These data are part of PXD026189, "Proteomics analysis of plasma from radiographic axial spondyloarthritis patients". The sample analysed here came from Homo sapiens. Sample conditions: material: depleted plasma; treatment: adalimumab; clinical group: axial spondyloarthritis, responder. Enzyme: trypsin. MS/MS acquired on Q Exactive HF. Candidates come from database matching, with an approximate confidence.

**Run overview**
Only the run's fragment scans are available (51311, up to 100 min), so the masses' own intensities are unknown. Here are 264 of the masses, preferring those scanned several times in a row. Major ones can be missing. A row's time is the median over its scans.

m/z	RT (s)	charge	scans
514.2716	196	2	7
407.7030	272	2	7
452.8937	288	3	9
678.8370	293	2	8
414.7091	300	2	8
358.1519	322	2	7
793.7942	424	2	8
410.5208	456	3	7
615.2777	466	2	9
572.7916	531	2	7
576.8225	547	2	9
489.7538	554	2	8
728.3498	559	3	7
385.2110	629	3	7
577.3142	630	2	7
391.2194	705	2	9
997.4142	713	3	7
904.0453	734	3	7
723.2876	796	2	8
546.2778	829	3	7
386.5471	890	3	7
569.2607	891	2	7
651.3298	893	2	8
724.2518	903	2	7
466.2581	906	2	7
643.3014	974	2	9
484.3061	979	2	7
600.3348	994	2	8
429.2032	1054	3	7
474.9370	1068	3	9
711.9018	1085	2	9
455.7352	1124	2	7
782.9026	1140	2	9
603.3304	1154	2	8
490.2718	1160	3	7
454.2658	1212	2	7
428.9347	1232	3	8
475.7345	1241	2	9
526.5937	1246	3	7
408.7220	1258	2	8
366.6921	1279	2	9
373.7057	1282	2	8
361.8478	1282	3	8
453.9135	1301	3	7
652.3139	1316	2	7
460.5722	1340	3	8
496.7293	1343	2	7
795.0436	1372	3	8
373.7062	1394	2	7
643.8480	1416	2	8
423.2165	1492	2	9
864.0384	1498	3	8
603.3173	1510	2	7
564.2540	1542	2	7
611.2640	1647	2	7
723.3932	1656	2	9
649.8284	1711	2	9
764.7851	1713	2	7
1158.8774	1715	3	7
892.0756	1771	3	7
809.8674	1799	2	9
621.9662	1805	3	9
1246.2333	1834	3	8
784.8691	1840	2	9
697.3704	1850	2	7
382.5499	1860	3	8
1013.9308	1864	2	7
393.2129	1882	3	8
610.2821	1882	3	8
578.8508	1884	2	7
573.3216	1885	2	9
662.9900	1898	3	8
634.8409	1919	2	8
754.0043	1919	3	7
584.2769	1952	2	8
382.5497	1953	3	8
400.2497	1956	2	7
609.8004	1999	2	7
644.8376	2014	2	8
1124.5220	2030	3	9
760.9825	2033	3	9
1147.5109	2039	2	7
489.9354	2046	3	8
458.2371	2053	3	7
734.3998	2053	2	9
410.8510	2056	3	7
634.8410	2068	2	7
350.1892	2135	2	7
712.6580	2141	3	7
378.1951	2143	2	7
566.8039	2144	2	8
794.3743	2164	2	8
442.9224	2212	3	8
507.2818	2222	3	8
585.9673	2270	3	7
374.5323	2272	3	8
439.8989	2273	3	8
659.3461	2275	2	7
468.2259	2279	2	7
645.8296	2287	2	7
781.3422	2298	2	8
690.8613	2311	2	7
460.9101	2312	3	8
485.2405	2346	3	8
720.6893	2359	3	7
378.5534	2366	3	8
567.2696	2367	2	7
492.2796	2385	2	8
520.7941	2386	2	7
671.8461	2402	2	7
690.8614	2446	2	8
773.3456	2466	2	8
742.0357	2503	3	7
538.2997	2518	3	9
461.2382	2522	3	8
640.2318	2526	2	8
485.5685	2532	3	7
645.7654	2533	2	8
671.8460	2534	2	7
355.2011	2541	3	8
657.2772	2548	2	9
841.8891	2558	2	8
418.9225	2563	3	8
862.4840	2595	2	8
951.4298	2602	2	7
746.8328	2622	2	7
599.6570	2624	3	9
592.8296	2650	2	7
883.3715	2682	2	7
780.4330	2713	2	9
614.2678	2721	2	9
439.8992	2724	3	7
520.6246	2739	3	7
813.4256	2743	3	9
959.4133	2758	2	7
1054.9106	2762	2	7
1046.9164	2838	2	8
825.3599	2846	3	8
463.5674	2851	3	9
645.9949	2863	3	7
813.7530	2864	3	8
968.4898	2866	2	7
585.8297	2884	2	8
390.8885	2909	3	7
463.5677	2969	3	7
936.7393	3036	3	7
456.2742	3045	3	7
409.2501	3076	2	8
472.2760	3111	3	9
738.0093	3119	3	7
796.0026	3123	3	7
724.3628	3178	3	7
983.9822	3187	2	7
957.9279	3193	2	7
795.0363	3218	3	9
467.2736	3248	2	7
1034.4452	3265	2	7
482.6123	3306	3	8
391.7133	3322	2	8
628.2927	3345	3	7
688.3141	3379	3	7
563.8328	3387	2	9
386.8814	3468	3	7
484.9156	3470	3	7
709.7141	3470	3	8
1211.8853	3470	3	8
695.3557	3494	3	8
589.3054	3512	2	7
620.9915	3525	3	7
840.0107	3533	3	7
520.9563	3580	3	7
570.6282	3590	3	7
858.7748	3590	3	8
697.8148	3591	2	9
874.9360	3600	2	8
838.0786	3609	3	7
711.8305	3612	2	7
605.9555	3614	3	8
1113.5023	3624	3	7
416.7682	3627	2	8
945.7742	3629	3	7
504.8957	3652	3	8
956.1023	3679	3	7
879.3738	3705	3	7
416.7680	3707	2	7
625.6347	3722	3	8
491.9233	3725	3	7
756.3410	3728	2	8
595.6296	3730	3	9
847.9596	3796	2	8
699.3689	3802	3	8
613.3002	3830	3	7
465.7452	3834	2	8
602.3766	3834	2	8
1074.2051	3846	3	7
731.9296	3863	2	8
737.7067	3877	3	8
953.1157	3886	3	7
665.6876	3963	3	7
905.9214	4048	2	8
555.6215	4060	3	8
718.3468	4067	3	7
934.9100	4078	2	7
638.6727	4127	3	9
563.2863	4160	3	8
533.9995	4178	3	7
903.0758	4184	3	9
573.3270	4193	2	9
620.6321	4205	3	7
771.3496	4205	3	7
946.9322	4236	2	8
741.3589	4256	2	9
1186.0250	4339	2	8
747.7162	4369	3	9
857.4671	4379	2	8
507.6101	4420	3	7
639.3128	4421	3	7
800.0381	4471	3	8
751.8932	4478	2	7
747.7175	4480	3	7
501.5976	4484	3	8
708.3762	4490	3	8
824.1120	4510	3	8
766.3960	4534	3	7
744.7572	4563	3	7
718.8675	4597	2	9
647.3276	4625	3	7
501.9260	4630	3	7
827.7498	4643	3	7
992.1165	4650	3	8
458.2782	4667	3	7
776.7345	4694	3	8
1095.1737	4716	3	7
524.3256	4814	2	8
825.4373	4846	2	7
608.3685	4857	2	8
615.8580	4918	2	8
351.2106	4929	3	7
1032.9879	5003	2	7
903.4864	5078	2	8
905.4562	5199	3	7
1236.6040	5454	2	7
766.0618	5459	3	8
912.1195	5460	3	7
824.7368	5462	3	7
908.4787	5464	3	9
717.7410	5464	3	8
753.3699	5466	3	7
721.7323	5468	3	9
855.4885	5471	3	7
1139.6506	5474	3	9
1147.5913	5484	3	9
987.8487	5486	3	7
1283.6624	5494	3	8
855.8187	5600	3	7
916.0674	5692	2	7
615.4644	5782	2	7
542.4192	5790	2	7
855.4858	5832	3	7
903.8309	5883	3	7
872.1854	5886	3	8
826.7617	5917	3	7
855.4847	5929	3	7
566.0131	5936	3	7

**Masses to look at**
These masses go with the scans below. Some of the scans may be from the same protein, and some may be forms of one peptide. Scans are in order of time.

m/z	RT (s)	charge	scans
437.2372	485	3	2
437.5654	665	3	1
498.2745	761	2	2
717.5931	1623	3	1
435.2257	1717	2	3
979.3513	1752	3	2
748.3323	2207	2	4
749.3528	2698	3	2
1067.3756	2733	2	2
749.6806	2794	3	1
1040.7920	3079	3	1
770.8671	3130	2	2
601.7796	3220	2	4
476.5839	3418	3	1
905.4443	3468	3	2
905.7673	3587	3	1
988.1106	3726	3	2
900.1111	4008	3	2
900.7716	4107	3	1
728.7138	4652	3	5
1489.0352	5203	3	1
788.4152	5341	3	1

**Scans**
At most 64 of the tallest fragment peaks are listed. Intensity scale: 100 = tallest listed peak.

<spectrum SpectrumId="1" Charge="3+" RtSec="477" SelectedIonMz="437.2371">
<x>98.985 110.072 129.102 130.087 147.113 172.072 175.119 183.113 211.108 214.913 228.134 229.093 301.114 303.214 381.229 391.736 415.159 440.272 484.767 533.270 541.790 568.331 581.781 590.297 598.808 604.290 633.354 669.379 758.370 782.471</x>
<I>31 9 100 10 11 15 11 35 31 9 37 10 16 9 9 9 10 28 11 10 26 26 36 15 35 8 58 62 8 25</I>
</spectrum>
Annotation: y1 at 147.113, y2 at 303.214, y3 at 440.272, y4 at 568.331, y5 at 669.379, y6++ at 391.736, y8++ at 484.767, y9++ at 541.790, y10++ at 598.808, b2 at 228.134, y1-H2O at 129.102, y1-NH3 at 130.087, y9-NH3++ at 533.270, y10-NH3++ at 590.297, b2-NH3 at 211.108, int(NG) at 172.072, int(NN) at 229.093, int(NGE) at 301.114, int(NNGE) at 415.159, Imm-H at 110.072
Best candidate: LNNGEITQHRK [99%]

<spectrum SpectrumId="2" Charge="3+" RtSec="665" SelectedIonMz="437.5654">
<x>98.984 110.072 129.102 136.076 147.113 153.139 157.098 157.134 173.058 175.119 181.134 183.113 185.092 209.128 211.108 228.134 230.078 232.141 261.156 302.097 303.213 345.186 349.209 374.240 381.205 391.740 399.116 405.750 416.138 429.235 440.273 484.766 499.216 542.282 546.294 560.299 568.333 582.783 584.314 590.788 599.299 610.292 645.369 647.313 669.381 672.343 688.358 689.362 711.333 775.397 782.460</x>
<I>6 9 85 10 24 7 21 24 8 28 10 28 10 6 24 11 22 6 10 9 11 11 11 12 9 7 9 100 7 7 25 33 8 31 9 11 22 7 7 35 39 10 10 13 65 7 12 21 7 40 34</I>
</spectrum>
Compared with scan 1, the neutral mass is about 0.98 Da heavier. Recurring here: scan 1's b2, y1, y2, y3, y4, y5, y6++ and y8++. Moved by the same mass, divided by the ion's charge: that scan's y9++ to 542.282, y10++ to 599.299.
Annotation: y1 at 147.113, y2 at 303.213, y3 at 440.273, y4 at 568.333, y5 at 669.381, y6 at 782.460, y6++ at 391.740, y8++ at 484.766, y9++ at 542.282, y10++ at 599.299, b2 at 228.134, b10++ at 582.783, y1-H2O at 129.102, y10-NH3++ at 590.788, b2-NH3 at 211.108, int(N(deam)GE) at 302.097, int(NN(deam)GE) at 416.138, Imm-H at 110.072
Best candidate: LNN(deam)GEITQHRK [99%]

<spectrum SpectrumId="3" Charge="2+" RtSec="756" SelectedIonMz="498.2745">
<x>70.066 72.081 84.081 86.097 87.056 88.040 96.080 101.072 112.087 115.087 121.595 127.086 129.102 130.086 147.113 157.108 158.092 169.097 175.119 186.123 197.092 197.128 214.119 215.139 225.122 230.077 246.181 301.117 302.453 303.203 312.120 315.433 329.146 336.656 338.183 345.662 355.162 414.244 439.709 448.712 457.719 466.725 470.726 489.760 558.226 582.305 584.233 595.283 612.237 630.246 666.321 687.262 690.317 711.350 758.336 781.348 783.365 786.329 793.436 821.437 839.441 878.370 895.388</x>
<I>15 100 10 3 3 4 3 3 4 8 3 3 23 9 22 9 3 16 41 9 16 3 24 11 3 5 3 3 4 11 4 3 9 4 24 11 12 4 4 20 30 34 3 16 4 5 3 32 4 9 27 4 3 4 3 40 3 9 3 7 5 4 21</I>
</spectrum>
Annotation: y1 at 175.119, y2 at 338.183, y4 at 582.305, y5 at 711.350, y6 at 839.441, b3 at 414.244, b6 at 821.437, y1-H2O at 157.108, y1-NH3 at 158.092, a6 at 793.436, parent-NH3++ at 489.760, Imm-P at 70.066, Imm-K-NH3 at 84.081, Imm-R-NH3 at 112.087
Best candidate: RKEFPYR [98%]
Probable second peptide in the scan: VNDAQEYR (2+, m/z 497.73): b2 at 214.119, b3 at 329.146, y4 at 595.283, y5 at 666.321, y6 at 781.348, y7 at 895.388

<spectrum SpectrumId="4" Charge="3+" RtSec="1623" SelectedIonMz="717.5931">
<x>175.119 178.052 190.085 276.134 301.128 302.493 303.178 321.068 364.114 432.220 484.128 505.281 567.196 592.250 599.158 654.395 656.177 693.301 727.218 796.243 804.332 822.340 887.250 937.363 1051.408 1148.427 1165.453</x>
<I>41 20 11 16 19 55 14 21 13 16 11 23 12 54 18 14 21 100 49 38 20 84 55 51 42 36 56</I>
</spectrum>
Annotation: y1 at 175.119, y2 at 303.178, y3 at 432.220, y4 at 592.250, y5 at 693.301, y6 at 822.340, y7 at 937.363, y8 at 1051.408, y9 at 1165.453, b2 at 321.068, b3 at 484.128, b4 at 599.158, b5 at 656.177, b6 at 727.218, b7 at 887.250, y6-H2O at 804.332, y9-NH3 at 1148.427
Best candidate: C(cam)C(cam)YDGAC(cam)VNNDETC(cam)EQR [99%]

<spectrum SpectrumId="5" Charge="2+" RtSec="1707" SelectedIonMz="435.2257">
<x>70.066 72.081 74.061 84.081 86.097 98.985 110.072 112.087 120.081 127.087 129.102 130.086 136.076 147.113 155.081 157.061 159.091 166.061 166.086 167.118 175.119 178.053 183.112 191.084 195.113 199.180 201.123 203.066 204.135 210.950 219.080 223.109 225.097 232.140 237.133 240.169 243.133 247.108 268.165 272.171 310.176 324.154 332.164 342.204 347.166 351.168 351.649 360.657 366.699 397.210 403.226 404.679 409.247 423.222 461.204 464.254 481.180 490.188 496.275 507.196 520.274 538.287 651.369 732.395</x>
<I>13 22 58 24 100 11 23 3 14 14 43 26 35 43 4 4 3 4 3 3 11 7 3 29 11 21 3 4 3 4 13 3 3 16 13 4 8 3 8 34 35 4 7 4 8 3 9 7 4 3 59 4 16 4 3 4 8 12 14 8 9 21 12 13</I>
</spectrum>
Annotation: y1 at 147.113, y2 at 310.176, y3 at 409.247, y4 at 538.287, y5 at 651.369, b2 at 219.080, b3 at 332.164, b4 at 461.204, y1-H2O at 129.102, y1-NH3 at 130.086, y4-H2O at 520.274, b2-CH4SO at 155.081, b3-CH4SO at 268.165, b4-CH4SO at 397.210, b5-CH4SO at 496.275, a2 at 191.084, parent-CH4SO++ at 403.226, int(LE) at 243.133, int(LEV) at 342.204, Imm-V at 72.081, Imm-K-NH3 at 84.081, Imm-L/I at 86.097, Imm-Y at 136.076
Best candidate: M(ox)ALEVYK [99%]

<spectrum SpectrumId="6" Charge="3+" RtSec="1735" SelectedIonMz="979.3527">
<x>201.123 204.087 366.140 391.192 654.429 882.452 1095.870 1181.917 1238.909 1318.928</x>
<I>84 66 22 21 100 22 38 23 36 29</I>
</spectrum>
Annotation: y3 at 391.192, y21++ at 1238.909, y22++ at 1318.928, b2 at 201.123
Best candidate: SLVC(cam)N(deam)GDSDC(cam)DEDSADEDRC(cam)EDSER [35%]; or other [65%]

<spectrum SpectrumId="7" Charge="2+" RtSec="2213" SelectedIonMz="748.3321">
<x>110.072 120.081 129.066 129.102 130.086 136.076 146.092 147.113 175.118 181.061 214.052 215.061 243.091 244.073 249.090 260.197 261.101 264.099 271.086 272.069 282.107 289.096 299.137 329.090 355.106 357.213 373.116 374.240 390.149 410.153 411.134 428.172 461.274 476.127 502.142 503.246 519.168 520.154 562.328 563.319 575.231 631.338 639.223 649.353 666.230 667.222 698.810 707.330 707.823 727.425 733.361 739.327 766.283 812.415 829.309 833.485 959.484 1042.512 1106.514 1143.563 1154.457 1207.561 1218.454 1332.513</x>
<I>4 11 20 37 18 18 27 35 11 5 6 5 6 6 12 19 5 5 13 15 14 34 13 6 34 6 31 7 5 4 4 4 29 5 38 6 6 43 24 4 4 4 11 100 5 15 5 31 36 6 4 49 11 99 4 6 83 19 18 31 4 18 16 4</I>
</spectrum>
Annotation: y1 at 147.113, y2 at 260.197, y3 at 374.240, y4 at 461.274, y5 at 562.328, y6 at 649.353, y7 at 812.415, y8 at 959.484, y9 at 1106.514, y10 at 1207.561, b2 at 289.096, b3 at 390.149, y1-H2O at 129.102, y1-NH3 at 130.086, y3-NH3 at 357.213, y6-H2O at 631.338, y10-CH4SO at 1143.563, b2-H2O at 271.086, b2-NH3 at 272.069, b3-NH3 at 373.116, b4-H2O at 519.168, b4-NH3 at 520.154, b5-H2O at 666.230, b5-NH3 at 667.222, b6-H2O at 829.309, b10-H2O at 1218.454, b11-NH3 at 1332.513, a2 at 261.101, parent-H2O++ at 739.327, int(TM(ox)) at 249.090, Imm-F at 120.081, Imm-Y at 136.076
Best candidate: QC(cam)TM(ox)FYSTSNIK [99%]

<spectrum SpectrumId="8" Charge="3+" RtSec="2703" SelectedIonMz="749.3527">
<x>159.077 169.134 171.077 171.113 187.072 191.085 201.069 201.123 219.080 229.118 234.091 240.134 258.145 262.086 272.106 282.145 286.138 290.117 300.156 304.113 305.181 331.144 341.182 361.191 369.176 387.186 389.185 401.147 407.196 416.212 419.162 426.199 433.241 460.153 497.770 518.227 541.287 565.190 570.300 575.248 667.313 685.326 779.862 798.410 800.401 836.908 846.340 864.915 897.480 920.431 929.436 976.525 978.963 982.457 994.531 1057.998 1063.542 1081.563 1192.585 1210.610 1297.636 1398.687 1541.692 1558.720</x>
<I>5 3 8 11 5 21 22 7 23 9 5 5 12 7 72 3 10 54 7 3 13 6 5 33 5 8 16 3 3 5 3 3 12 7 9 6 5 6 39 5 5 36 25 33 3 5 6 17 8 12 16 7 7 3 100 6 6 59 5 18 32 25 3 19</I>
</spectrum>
Annotation: y3 at 305.181, y4 at 433.241, y5 at 570.300, y6 at 685.326, y7 at 798.410, y8 at 897.480, y9 at 994.531, y9++ at 497.770, y10 at 1081.563, y10++ at 541.287, y11 at 1210.610, y12 at 1297.636, y13 at 1398.687, y14 at 1558.720, y14++ at 779.862, y16++ at 864.915, y17++ at 929.436, y18++ at 978.963, y20++ at 1057.998, b2 at 219.080, b3 at 290.117, b4 at 389.185, b5 at 518.227, b6 at 575.248, y4-NH3 at 416.212, y6-H2O at 667.313, y9-H2O at 976.525, y11-H2O at 1192.585, y14-NH3 at 1541.692, y17-H2O++ at 920.431, b2-H2O at 201.069, b3-H2O at 272.106, a2 at 191.085, a4 at 361.191, int(SA) at 159.077, int(AV) at 171.113, int(EG) at 187.072, int(VE-CO) at 201.123, int(VE) at 229.118, int(C(cam)T-CO) at 234.091, int(SAV-H2O) at 240.134, int(SAV) at 258.145, int(C(cam)T) at 262.086, int(AVE-H2O) at 282.145, int(VEG) at 286.138, int(AVE) at 300.156, int(SES) at 304.113, int(GIC(cam)) at 331.144, int(SAVE) at 387.186
Best candidate: MSAVEGIC(cam)TSESPVIDHQGTK [99%]

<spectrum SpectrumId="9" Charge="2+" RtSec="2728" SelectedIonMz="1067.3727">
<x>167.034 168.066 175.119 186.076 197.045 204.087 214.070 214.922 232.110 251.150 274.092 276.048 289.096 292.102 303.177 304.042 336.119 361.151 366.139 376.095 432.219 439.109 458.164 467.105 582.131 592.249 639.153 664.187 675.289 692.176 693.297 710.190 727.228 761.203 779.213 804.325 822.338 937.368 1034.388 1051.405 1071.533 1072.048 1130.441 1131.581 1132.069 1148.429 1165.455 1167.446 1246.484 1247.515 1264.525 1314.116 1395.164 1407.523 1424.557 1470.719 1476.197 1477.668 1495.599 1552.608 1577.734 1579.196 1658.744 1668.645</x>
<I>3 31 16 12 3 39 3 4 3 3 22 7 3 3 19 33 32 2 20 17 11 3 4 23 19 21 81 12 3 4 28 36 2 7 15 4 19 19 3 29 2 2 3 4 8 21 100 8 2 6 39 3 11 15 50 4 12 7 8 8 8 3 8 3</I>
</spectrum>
Against scan 4, the neutral mass is about 17.03 Da lighter. Recurring here: scan 4's y2, y3, y4, y5, y6, y7, y8 and y9. Moved by the same mass: that scan's b2 to 304.042, b3 to 467.105, b4 to 582.131, b5 to 639.153, b6 to 710.190.
Annotation: y1 at 175.119, y2 at 303.177, y3 at 432.219, y4 at 592.249, y5 at 693.297, y6 at 822.338, y7 at 937.368, y8 at 1051.405, y9 at 1165.455, y10 at 1264.525, y11 at 1424.557, y12 at 1495.599, y13 at 1552.608, b2 at 304.042, b3 at 467.105, b4 at 582.131, b5 at 639.153, b6 at 710.190, y5-H2O at 675.289, y6-H2O at 804.325, y8-NH3 at 1034.388, y9-NH3 at 1148.429, y11-NH3 at 1407.523, b6-H2O at 692.176, a2 at 276.048, a3 at 439.109, int(GAC(cam)) at 289.096, int(YDG) at 336.119
Best candidate: C(pyrocam)C(cam)YDGAC(cam)VNNDETC(cam)EQR [90%]

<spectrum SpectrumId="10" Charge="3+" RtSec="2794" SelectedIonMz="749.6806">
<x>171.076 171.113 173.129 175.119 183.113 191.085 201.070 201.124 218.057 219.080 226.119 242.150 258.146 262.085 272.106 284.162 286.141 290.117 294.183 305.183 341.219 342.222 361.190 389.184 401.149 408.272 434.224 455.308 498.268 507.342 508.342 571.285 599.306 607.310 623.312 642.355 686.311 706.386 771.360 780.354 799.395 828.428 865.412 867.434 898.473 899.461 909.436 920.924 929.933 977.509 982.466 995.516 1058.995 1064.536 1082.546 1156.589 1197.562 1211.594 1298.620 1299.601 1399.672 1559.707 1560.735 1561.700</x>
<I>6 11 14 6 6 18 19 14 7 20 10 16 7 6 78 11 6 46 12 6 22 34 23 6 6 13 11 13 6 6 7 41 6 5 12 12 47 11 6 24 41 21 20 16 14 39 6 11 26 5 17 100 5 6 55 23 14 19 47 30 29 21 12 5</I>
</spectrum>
Against scan 8, this peptide measures about 0.98 Da heavier. Recurring here: scan 8's b2, b3, b4 and y3. Shifted by that mass: that scan's y4 to 434.224, y5 to 571.285, y6 to 686.311, y7 to 799.395, y8 to 898.473.
Annotation: y3 at 305.183, y4 at 434.224, y5 at 571.285, y5++ at 286.141, y6 at 686.311, y7 at 799.395, y8 at 898.473, y9 at 995.516, y9++ at 498.268, y10 at 1082.546, y11 at 1211.594, y12 at 1298.620, y13 at 1399.672, y14 at 1559.707, y14++ at 780.354, y16++ at 865.412, y17++ at 929.933, b2 at 219.080, b3 at 290.117, b4 at 389.184, b15 at 1561.700, y9-H2O at 977.509, y10-H2O at 1064.536, y14-H2O++ at 771.360, y17-H2O++ at 920.924, b2-H2O at 201.070, b3-H2O at 272.106, a2 at 191.085, a4 at 361.190, int(AV) at 171.113, int(SAV) at 258.146, int(C(cam)T) at 262.085, int(SPV) at 284.162
Best candidate: MSAVEGIC(cam)TSESPVIDHQ(deam)GTK [99%]

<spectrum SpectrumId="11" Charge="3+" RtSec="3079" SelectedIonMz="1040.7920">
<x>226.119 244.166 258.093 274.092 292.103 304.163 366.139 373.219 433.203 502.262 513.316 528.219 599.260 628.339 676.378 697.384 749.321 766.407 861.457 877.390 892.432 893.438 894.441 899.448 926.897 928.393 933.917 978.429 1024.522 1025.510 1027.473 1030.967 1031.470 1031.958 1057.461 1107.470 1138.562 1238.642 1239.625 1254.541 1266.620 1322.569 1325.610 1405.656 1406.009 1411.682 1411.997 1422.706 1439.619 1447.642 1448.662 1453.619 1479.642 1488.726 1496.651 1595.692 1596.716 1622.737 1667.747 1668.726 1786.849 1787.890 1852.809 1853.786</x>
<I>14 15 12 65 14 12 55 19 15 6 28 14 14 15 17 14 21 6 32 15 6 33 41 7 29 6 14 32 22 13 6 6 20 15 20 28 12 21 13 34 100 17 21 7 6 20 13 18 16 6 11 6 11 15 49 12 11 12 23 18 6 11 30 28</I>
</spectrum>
Annotation: y3 at 373.219, y4 at 502.262, y6 at 749.321, y7 at 877.390, y8 at 978.429, y9 at 1107.470, y10 at 1254.541, y12 at 1439.619, y13 at 1496.651, y16 at 1852.809, y16++ at 926.897, b5 at 513.316, b6 at 676.378, b8 at 861.457, b9 at 1024.522, b11 at 1138.562, int(PC(cam)VGN) at 528.219, int(PC(cam)VGNA) at 599.260
Best candidate: RSVAVYGQYGGQ(deam)PC(cam)VGNAFETQSC(cam)EPTR selected as M+1 [55%]; or RSVAVYGQYGGQPC(cam)VGN(deam)AFETQSC(cam)EPTR selected as M+1 [30%]; or other [15%]

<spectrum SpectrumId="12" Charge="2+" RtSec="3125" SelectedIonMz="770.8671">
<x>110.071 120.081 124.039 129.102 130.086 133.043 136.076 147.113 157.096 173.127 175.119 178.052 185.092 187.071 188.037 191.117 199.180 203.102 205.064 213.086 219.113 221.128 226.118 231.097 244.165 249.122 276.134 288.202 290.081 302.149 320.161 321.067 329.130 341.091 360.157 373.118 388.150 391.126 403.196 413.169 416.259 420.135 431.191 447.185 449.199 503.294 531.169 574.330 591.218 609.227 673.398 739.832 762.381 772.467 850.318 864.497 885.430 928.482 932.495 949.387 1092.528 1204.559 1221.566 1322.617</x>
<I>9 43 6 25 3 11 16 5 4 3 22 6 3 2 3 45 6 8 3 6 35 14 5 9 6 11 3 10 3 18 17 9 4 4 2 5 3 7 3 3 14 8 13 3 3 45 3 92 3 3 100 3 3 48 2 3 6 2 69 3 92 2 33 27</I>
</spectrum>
Annotation: y1 at 175.119, y2 at 288.202, y3 at 416.259, y4 at 503.294, y5 at 574.330, y6 at 673.398, y7 at 772.467, y8 at 932.495, y9 at 1092.528, y10 at 1221.566, y11 at 1322.617, b2 at 219.113, b3 at 320.161, b4 at 449.199, b5 at 609.227, b3-H2O at 302.149, b4-H2O at 431.191, b5-H2O at 591.218, b7-H2O at 850.318, b8-H2O at 949.387, a2 at 191.117, int(TE-CO) at 203.102, int(TE-H2O) at 213.086, int(FT-CO) at 221.128, int(TE) at 231.097, int(FT) at 249.122, int(EC(cam)) at 290.081, int(C(cam)C(cam)) at 321.067, int(TEC(cam)-H2O) at 373.118, int(TEC(cam)) at 391.126, int(C(cam)C(cam)V) at 420.135, Imm-F at 120.081, Imm-C(cam) at 133.043
Best candidate: AFTEC(cam)C(cam)VVASQLR [99%]

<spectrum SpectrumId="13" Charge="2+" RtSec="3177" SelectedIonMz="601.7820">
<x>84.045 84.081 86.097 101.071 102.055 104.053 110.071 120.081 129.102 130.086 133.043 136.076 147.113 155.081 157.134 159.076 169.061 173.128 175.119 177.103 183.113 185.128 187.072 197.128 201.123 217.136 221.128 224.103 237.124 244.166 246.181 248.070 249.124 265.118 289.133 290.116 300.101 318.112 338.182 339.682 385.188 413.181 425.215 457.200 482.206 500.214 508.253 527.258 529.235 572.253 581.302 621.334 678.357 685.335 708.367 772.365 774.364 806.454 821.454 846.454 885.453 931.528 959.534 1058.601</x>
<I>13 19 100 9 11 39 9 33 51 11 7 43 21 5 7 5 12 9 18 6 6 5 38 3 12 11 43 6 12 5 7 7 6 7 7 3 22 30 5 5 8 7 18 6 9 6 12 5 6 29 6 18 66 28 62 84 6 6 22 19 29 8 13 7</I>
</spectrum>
Annotation: y1 at 175.119, y2 at 338.182, y3 at 425.215, y4 at 572.253, y5 at 685.335, y6 at 772.365, y7 at 885.453, b2 at 187.072, b3 at 318.112, y4-CH4SO at 508.253, y5-CH4SO at 621.334, y6-CH4SO at 708.367, y7-CH4SO at 821.454, b2-H2O at 169.061, b3-H2O at 300.101, b4-H2O at 413.181, b5-H2O at 500.214, a1 at 102.055, a2 at 159.076, a3 at 290.116, int(LS-CO) at 173.128, int(LS-H2O) at 183.113, int(LS) at 201.123, Imm-E-H2O at 84.045, Imm-L/I at 86.097, Imm-M at 104.053, Imm-Y at 136.076
Best candidate: EGMLSIM(ox)SYR [99%]

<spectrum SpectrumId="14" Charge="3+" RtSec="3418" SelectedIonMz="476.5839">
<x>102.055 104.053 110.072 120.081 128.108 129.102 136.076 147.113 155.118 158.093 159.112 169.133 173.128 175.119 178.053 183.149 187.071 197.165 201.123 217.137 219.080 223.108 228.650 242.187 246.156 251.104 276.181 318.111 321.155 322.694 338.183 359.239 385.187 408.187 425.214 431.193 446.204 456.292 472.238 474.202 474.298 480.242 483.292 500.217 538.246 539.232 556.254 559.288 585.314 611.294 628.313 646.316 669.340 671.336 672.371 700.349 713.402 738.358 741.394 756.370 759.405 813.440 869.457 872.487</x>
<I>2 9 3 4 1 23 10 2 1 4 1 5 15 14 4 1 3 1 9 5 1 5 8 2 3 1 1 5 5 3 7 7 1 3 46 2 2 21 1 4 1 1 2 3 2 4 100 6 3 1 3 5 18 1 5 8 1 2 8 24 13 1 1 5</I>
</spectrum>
Against scan 13, this peptide measures about 225.18 Da heavier. Shared peaks include that scan's y1, y2 and y3.
Annotation: y1 at 175.119, y2 at 338.183, y3 at 425.214, y4 at 556.254, y5 at 669.340, y6 at 756.370, y7 at 869.457, b2 at 242.187, b5 at 559.288, b6 at 672.371, b7 at 759.405, b8 at 872.487, y1-NH3 at 158.093, y2-NH3 at 321.155, y3-NH3 at 408.187, y4-H2O at 538.246, y4-NH3 at 539.232, y6-H2O at 738.358, b7-H2O at 741.394, int(LS-CO) at 173.128, int(EG) at 187.071, int(LS) at 201.123, int(MS) at 219.080, int(SY-CO) at 223.108, int(SY) at 251.104, int(EGM) at 318.111, int(EGML) at 431.193, int(KEGM) at 446.204, Imm-E at 102.055, Imm-M at 104.053, Imm-Y at 136.076
Best candidate: LKEGMLSIMSYR [95%]

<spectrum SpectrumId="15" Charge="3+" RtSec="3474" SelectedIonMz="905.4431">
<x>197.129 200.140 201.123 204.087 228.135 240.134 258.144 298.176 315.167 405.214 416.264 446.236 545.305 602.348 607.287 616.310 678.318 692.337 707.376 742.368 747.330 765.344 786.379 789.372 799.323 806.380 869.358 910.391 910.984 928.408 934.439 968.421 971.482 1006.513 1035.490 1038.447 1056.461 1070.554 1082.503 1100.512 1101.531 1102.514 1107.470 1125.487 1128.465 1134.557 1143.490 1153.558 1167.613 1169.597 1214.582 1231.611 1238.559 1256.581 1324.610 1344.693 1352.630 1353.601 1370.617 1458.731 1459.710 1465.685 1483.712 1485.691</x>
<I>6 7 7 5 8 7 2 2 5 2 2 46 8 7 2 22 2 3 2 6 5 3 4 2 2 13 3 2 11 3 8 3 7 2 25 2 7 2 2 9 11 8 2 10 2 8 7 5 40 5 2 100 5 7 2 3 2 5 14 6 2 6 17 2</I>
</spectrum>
Annotation: y4 at 446.236, y5 at 545.305, y6 at 692.337, y7 at 806.380, y8 at 934.439, y9 at 1035.490, y10 at 1134.557, y11 at 1231.611, y11++ at 616.310, y12 at 1344.693, y13 at 1458.731, b2 at 258.144, b3 at 405.214, b6 at 678.318, b7 at 765.344, b8 at 928.408, b9 at 1056.461, b10 at 1143.490, b11 at 1256.581, b12 at 1370.617, b13 at 1483.712, b13++ at 742.368, y10-CH4SO at 1070.554, y11-CH4SO at 1167.613, y11-NH3 at 1214.582, b2-H2O at 240.134, b7-H2O at 747.330, b8-H2O at 910.391, b9-H2O at 1038.447, b10-H2O at 1125.487, b11-H2O at 1238.559, b12-H2O at 1352.630, b12-NH3 at 1353.601, b13-H2O at 1465.685, int(PV) at 197.129, int(IN-CO) at 200.140, int(SI) at 201.123, int(IN) at 228.135, int(PVT) at 298.176, int(SIN) at 315.167
Best candidate: EKFSDASYQSINIPVTQNM(ox)VPSSR [99%]

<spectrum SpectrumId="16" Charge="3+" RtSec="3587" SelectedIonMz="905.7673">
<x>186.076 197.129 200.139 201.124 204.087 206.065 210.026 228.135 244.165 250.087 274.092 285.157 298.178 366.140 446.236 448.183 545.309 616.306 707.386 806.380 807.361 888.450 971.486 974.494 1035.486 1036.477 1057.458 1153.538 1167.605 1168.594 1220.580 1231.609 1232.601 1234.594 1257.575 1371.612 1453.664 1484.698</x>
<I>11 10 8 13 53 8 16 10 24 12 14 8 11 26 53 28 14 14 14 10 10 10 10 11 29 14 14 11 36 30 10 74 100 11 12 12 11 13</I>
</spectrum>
Compared with scan 15, the neutral mass is about 0.97 Da heavier. The peaks in common include scan 15's y4, y5, y7, y9, y11 and y11++. Shifted by that mass: that scan's b11 to 1257.575, b12 to 1371.612, b13 to 1484.698.
Annotation: y4 at 446.236, y5 at 545.309, y7 at 806.380, y9 at 1035.486, y11 at 1231.609, y11++ at 616.306, b9 at 1057.458, b11 at 1257.575, b12 at 1371.612, b13 at 1484.698, y9-CH4SO at 971.486, y22-H2O++ at 1220.580, int(PVT) at 298.178
Best candidate: EKFSDASYQ(deam)SINIPVTQNM(ox)VPSSR [75%]; or other [25%]

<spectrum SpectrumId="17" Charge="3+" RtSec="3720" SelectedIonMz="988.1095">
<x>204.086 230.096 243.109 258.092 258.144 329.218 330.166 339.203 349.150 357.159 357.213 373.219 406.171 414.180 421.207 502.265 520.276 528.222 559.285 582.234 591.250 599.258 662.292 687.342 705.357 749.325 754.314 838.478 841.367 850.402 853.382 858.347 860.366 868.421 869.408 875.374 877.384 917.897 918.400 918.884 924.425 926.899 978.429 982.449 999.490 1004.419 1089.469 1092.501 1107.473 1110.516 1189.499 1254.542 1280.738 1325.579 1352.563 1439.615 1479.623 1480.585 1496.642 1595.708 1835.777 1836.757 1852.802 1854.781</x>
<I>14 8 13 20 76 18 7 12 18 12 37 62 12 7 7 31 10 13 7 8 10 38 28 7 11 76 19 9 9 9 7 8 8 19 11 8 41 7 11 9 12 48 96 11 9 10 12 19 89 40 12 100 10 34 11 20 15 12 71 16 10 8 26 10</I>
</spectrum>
Annotation: y3 at 373.219, y4 at 502.265, y5 at 662.292, y6 at 749.325, y7 at 877.384, y8 at 978.429, y9 at 1107.473, y10 at 1254.542, y11 at 1325.579, y12 at 1439.615, y13 at 1496.642, y14 at 1595.708, y16 at 1852.802, y16++ at 926.899, b3 at 258.144, b4 at 357.213, b5 at 520.276, b7 at 705.357, b8 at 868.421, b11 at 1110.516, y9-H2O at 1089.469, y13-NH3 at 1479.623, y16-NH3 at 1835.777, y16-H2O++ at 917.897, b4-H2O at 339.203, b6-H2O at 559.285, b7-H2O at 687.342, b8-H2O at 850.402, b11-H2O at 1092.501, a4 at 329.218, int(PC(cam)-CO) at 230.096, int(GGQ) at 243.109, int(PC(cam)) at 258.092, int(YGQ) at 349.150, int(PC(cam)V) at 357.159, int(GQYG) at 406.171, int(PC(cam)VG) at 414.180, int(PC(cam)VGN) at 528.222, int(PC(cam)VGNA) at 599.258, y16-H2O++ isotope at 918.400
Best candidate: SVAVYGQYGGQPC(cam)VGNAFETQSC(cam)EPTR [99%]

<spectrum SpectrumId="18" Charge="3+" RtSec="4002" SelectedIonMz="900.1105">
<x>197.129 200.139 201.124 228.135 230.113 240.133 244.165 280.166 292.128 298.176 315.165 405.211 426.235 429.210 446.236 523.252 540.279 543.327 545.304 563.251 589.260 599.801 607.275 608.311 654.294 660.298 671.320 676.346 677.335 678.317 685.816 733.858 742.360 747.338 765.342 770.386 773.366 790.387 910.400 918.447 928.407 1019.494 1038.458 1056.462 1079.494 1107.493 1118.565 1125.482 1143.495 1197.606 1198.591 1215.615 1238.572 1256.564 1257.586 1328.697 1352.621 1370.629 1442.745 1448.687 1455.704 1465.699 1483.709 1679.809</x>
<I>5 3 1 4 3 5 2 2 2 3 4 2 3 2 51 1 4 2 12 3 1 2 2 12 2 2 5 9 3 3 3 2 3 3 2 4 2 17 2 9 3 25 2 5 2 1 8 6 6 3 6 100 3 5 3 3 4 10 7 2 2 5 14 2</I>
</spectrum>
Against scan 15, the neutral mass is about 16.00 Da lighter. The peaks in common include that scan's b8, b9, b10, b12, b13, b13++, y4 and y5. Moved by the same mass: scan 15's y6 to 676.346, y7 to 790.387, y8 to 918.447, y9 to 1019.494, y10 to 1118.565.
Annotation: y4 at 446.236, y5 at 545.304, y6 at 676.346, y7 at 790.387, y8 at 918.447, y9 at 1019.494, y10 at 1118.565, y11 at 1215.615, y11++ at 608.311, y12 at 1328.697, y13 at 1442.745, b3 at 405.211, b5 at 607.275, b6 at 678.317, b7 at 765.342, b8 at 928.407, b9 at 1056.462, b10 at 1143.495, b12 at 1370.629, b12++ at 685.816, b13 at 1483.709, b13++ at 742.360, y4-NH3 at 429.210, y7-NH3 at 773.366, y11-H2O at 1197.606, y11-NH3 at 1198.591, y11-NH3++ at 599.801, b2-H2O at 240.133, b5-H2O at 589.260, b6-H2O at 660.298, b7-H2O at 747.338, b8-H2O at 910.400, b9-H2O at 1038.458, b10-H2O at 1125.482, b10-H2O++ at 563.251, b11-H2O at 1238.572, b12-H2O at 1352.621, b13-H2O at 1465.699, a13 at 1455.704, int(PV) at 197.129, int(IN-CO) at 200.139, int(SI) at 201.124, int(IN) at 228.135, int(TQ) at 230.113, int(PVT-H2O) at 280.166, int(YQ) at 292.128, int(PVT) at 298.176, int(SIN) at 315.165, int(PVTQ) at 426.235, int(PVTQN) at 540.279, int(PVTQNM) at 671.320
Best candidate: EKFSDASYQSINIPVTQNMVPSSR [99%]

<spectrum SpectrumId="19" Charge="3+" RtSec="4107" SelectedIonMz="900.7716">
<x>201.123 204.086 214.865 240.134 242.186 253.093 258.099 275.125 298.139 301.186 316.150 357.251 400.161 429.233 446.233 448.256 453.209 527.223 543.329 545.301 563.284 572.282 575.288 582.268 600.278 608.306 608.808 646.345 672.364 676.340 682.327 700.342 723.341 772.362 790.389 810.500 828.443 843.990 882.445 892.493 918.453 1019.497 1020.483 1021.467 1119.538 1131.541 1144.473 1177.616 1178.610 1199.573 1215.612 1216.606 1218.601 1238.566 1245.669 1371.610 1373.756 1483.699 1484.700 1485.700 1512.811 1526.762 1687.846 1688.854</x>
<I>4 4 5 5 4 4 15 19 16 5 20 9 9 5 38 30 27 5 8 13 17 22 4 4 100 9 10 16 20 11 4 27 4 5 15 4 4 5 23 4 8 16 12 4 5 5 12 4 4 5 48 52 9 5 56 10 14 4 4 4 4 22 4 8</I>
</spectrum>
Annotation: y4 at 446.233, y5 at 545.301, y6 at 676.340, y7 at 790.389, y8 at 918.453, y9 at 1019.497, y11 at 1215.612, y11++ at 608.306, b10 at 1144.473, b12 at 1371.610, b13 at 1484.700, y7-H2O at 772.362, b2-H2O at 240.134, b16-H2O++ at 882.445, y11++ isotope at 608.808, y11 isotope at 1216.606, b13 isotope at 1485.700
Best candidate: EKFSDASYQ(deam)SINIPVTQNMVPSSR selected as M+1 [75%]; or EKFSDASYQSINIPVTQ(deam)NMVPSSR selected as M+1 [10%]; or other [15%]

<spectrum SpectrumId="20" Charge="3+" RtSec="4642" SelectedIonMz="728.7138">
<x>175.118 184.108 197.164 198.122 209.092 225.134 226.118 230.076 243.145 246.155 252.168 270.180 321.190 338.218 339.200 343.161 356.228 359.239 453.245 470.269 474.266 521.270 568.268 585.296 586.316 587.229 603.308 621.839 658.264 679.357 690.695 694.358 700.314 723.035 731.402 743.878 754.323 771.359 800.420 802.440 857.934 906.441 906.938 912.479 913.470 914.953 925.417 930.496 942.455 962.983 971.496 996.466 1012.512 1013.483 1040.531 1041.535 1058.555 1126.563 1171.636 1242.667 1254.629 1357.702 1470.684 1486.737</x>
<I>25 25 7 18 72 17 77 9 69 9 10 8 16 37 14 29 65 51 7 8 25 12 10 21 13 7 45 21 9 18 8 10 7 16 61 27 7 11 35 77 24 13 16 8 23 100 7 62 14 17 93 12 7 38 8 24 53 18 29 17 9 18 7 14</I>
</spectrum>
Annotation: y1 at 175.118, y2 at 246.155, y3 at 359.239, y4 at 474.266, y5 at 603.308, y6 at 731.402, y7 at 802.440, y8 at 930.496, y9 at 1058.555, y10 at 1171.636, y10++ at 586.316, y11 at 1242.667, y11++ at 621.839, y12 at 1357.702, y12++ at 679.357, y13 at 1486.737, y13++ at 743.878, y14++ at 800.420, y15++ at 857.934, y16++ at 914.953, y17++ at 971.496, y18+++ at 690.695, b2 at 243.145, b3 at 356.228, b4 at 470.269, b5 at 585.296, b8 at 942.455, b9 at 1013.483, b10 at 1126.563, b11 at 1254.629, y8-H2O at 912.479, y8-NH3 at 913.470, y9-NH3 at 1041.535, y9-NH3++ at 521.270, y16-NH3++ at 906.441, y17-NH3++ at 962.983, b2-H2O at 225.134, b2-NH3 at 226.118, b3-H2O at 338.218, b3-NH3 at 339.200, b4-NH3 at 453.245, b5-NH3 at 568.268, b8-NH3 at 925.417, b9-NH3 at 996.466, parent-NH3+++ at 723.035, int(ND) at 230.076, int(LND) at 343.161, y16-NH3++ isotope at 906.938
Best candidate: NKLNDLEDALQQAKEDLAR [99%]

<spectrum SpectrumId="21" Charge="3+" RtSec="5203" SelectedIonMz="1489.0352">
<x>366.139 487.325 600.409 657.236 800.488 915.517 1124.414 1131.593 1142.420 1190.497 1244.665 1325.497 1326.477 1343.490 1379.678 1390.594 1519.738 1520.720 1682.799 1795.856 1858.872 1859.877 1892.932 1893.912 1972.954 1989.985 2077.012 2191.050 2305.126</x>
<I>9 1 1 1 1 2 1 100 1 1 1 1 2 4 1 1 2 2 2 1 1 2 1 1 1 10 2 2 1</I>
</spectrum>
Annotation: none
Best candidate: no peptide assigned

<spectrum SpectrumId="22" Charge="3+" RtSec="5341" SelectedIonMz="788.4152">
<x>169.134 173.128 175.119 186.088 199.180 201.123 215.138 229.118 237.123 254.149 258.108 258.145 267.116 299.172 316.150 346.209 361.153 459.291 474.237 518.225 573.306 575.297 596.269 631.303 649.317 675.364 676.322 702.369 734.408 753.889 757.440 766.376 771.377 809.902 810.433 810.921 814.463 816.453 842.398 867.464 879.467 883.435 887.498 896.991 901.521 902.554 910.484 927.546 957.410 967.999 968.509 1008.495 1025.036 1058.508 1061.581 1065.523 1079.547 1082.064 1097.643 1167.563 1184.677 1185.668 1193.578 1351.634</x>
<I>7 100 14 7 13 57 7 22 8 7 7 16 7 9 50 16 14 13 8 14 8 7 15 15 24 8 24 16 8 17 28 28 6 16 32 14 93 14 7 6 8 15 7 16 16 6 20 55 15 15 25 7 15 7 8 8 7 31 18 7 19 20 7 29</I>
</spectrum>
Annotation: y3 at 346.209, y4 at 459.291, y8 at 1008.495, y9 at 1079.547, y13++ at 753.889, y14++ at 810.433, y16++ at 910.484, y17++ at 967.999, y19++ at 1082.064, b2 at 201.123, b3 at 316.150, b6 at 631.303, y2-NH3 at 258.145, a2 at 173.128, y17++ isotope at 968.509
Best candidate: SLDLDSIIAEVKAQYE(me)DIAQK [45%]; or SLDLDSIIAEVKAQYED(me)IAQK [35%]; or other [20%]
The peaks do not settle the modification site.

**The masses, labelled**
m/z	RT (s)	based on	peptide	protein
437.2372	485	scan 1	LNNGEITQHRK	C4BPA
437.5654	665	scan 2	LNN(deam)GEITQHRK	C4BPA
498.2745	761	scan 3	RKEFPYR	C5
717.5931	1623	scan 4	C(cam)C(cam)YDGAC(cam)VNNDETC(cam)EQR	C5
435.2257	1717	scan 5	M(ox)ALEVYK	C4BPA
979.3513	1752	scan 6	SLVC(cam)N(deam)GDSDC(cam)DEDSADEDRC(cam)EDSER (only a guess)	C7, if the peptide is right
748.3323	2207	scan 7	QC(cam)TM(ox)FYSTSNIK	C5
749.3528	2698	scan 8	MSAVEGIC(cam)TSESPVIDHQGTK	C5
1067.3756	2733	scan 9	C(pyrocam)C(cam)YDGAC(cam)VNNDETC(cam)EQR	C5
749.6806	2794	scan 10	MSAVEGIC(cam)TSESPVIDHQ(deam)GTK	C5
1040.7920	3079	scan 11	RSVAVYGQYGGQ(deam)PC(cam)VGNAFETQSC(cam)EPTR selected as M+1 (uncertain)	C7
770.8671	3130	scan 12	AFTEC(cam)C(cam)VVASQLR	C5
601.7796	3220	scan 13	EGMLSIM(ox)SYR	C5
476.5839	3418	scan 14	LKEGMLSIMSYR	C5
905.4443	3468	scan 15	EKFSDASYQSINIPVTQNM(ox)VPSSR	C5
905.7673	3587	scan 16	EKFSDASYQ(deam)SINIPVTQNM(ox)VPSSR (uncertain)	C5, if the peptide is right
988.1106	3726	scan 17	SVAVYGQYGGQPC(cam)VGNAFETQSC(cam)EPTR	C7
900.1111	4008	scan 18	EKFSDASYQSINIPVTQNMVPSSR	C5
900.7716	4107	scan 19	EKFSDASYQ(deam)SINIPVTQNMVPSSR selected as M+1 (uncertain)	C5
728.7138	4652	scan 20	NKLNDLEDALQQAKEDLAR	KRT1 (or a close relative), a contaminant
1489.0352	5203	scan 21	unknown	-
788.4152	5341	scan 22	SLDLDSIIAEVKAQYE(me)DIAQK (only a guess)	KRT1 (or a close relative), a contaminant, if the peptide is right

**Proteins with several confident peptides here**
- Scans 1, 2 and 5: 2 peptides of C4b-binding protein alpha chain (C4BPA, P04003). These scans cover residues 370-380 and 567-573 of its 597 residues.
- Scans 3, 4, 7, 8, 9, 10, 12, 13, 14, 15, 18 and 19: 8 peptides of Complement C5 (C5, P01031). These scans cover residues 516-539, 698-714, 727-739, 859-879, 956-962, 1049-1060 and 1504-1515 of its 1676 residues. Scan 16 may belong here too.
- Scans 11 and 17: 2 peptides of Complement component C7 (C7, P10643). These scans cover residues 50-77 of its 843 residues. Scan 6 may belong here too.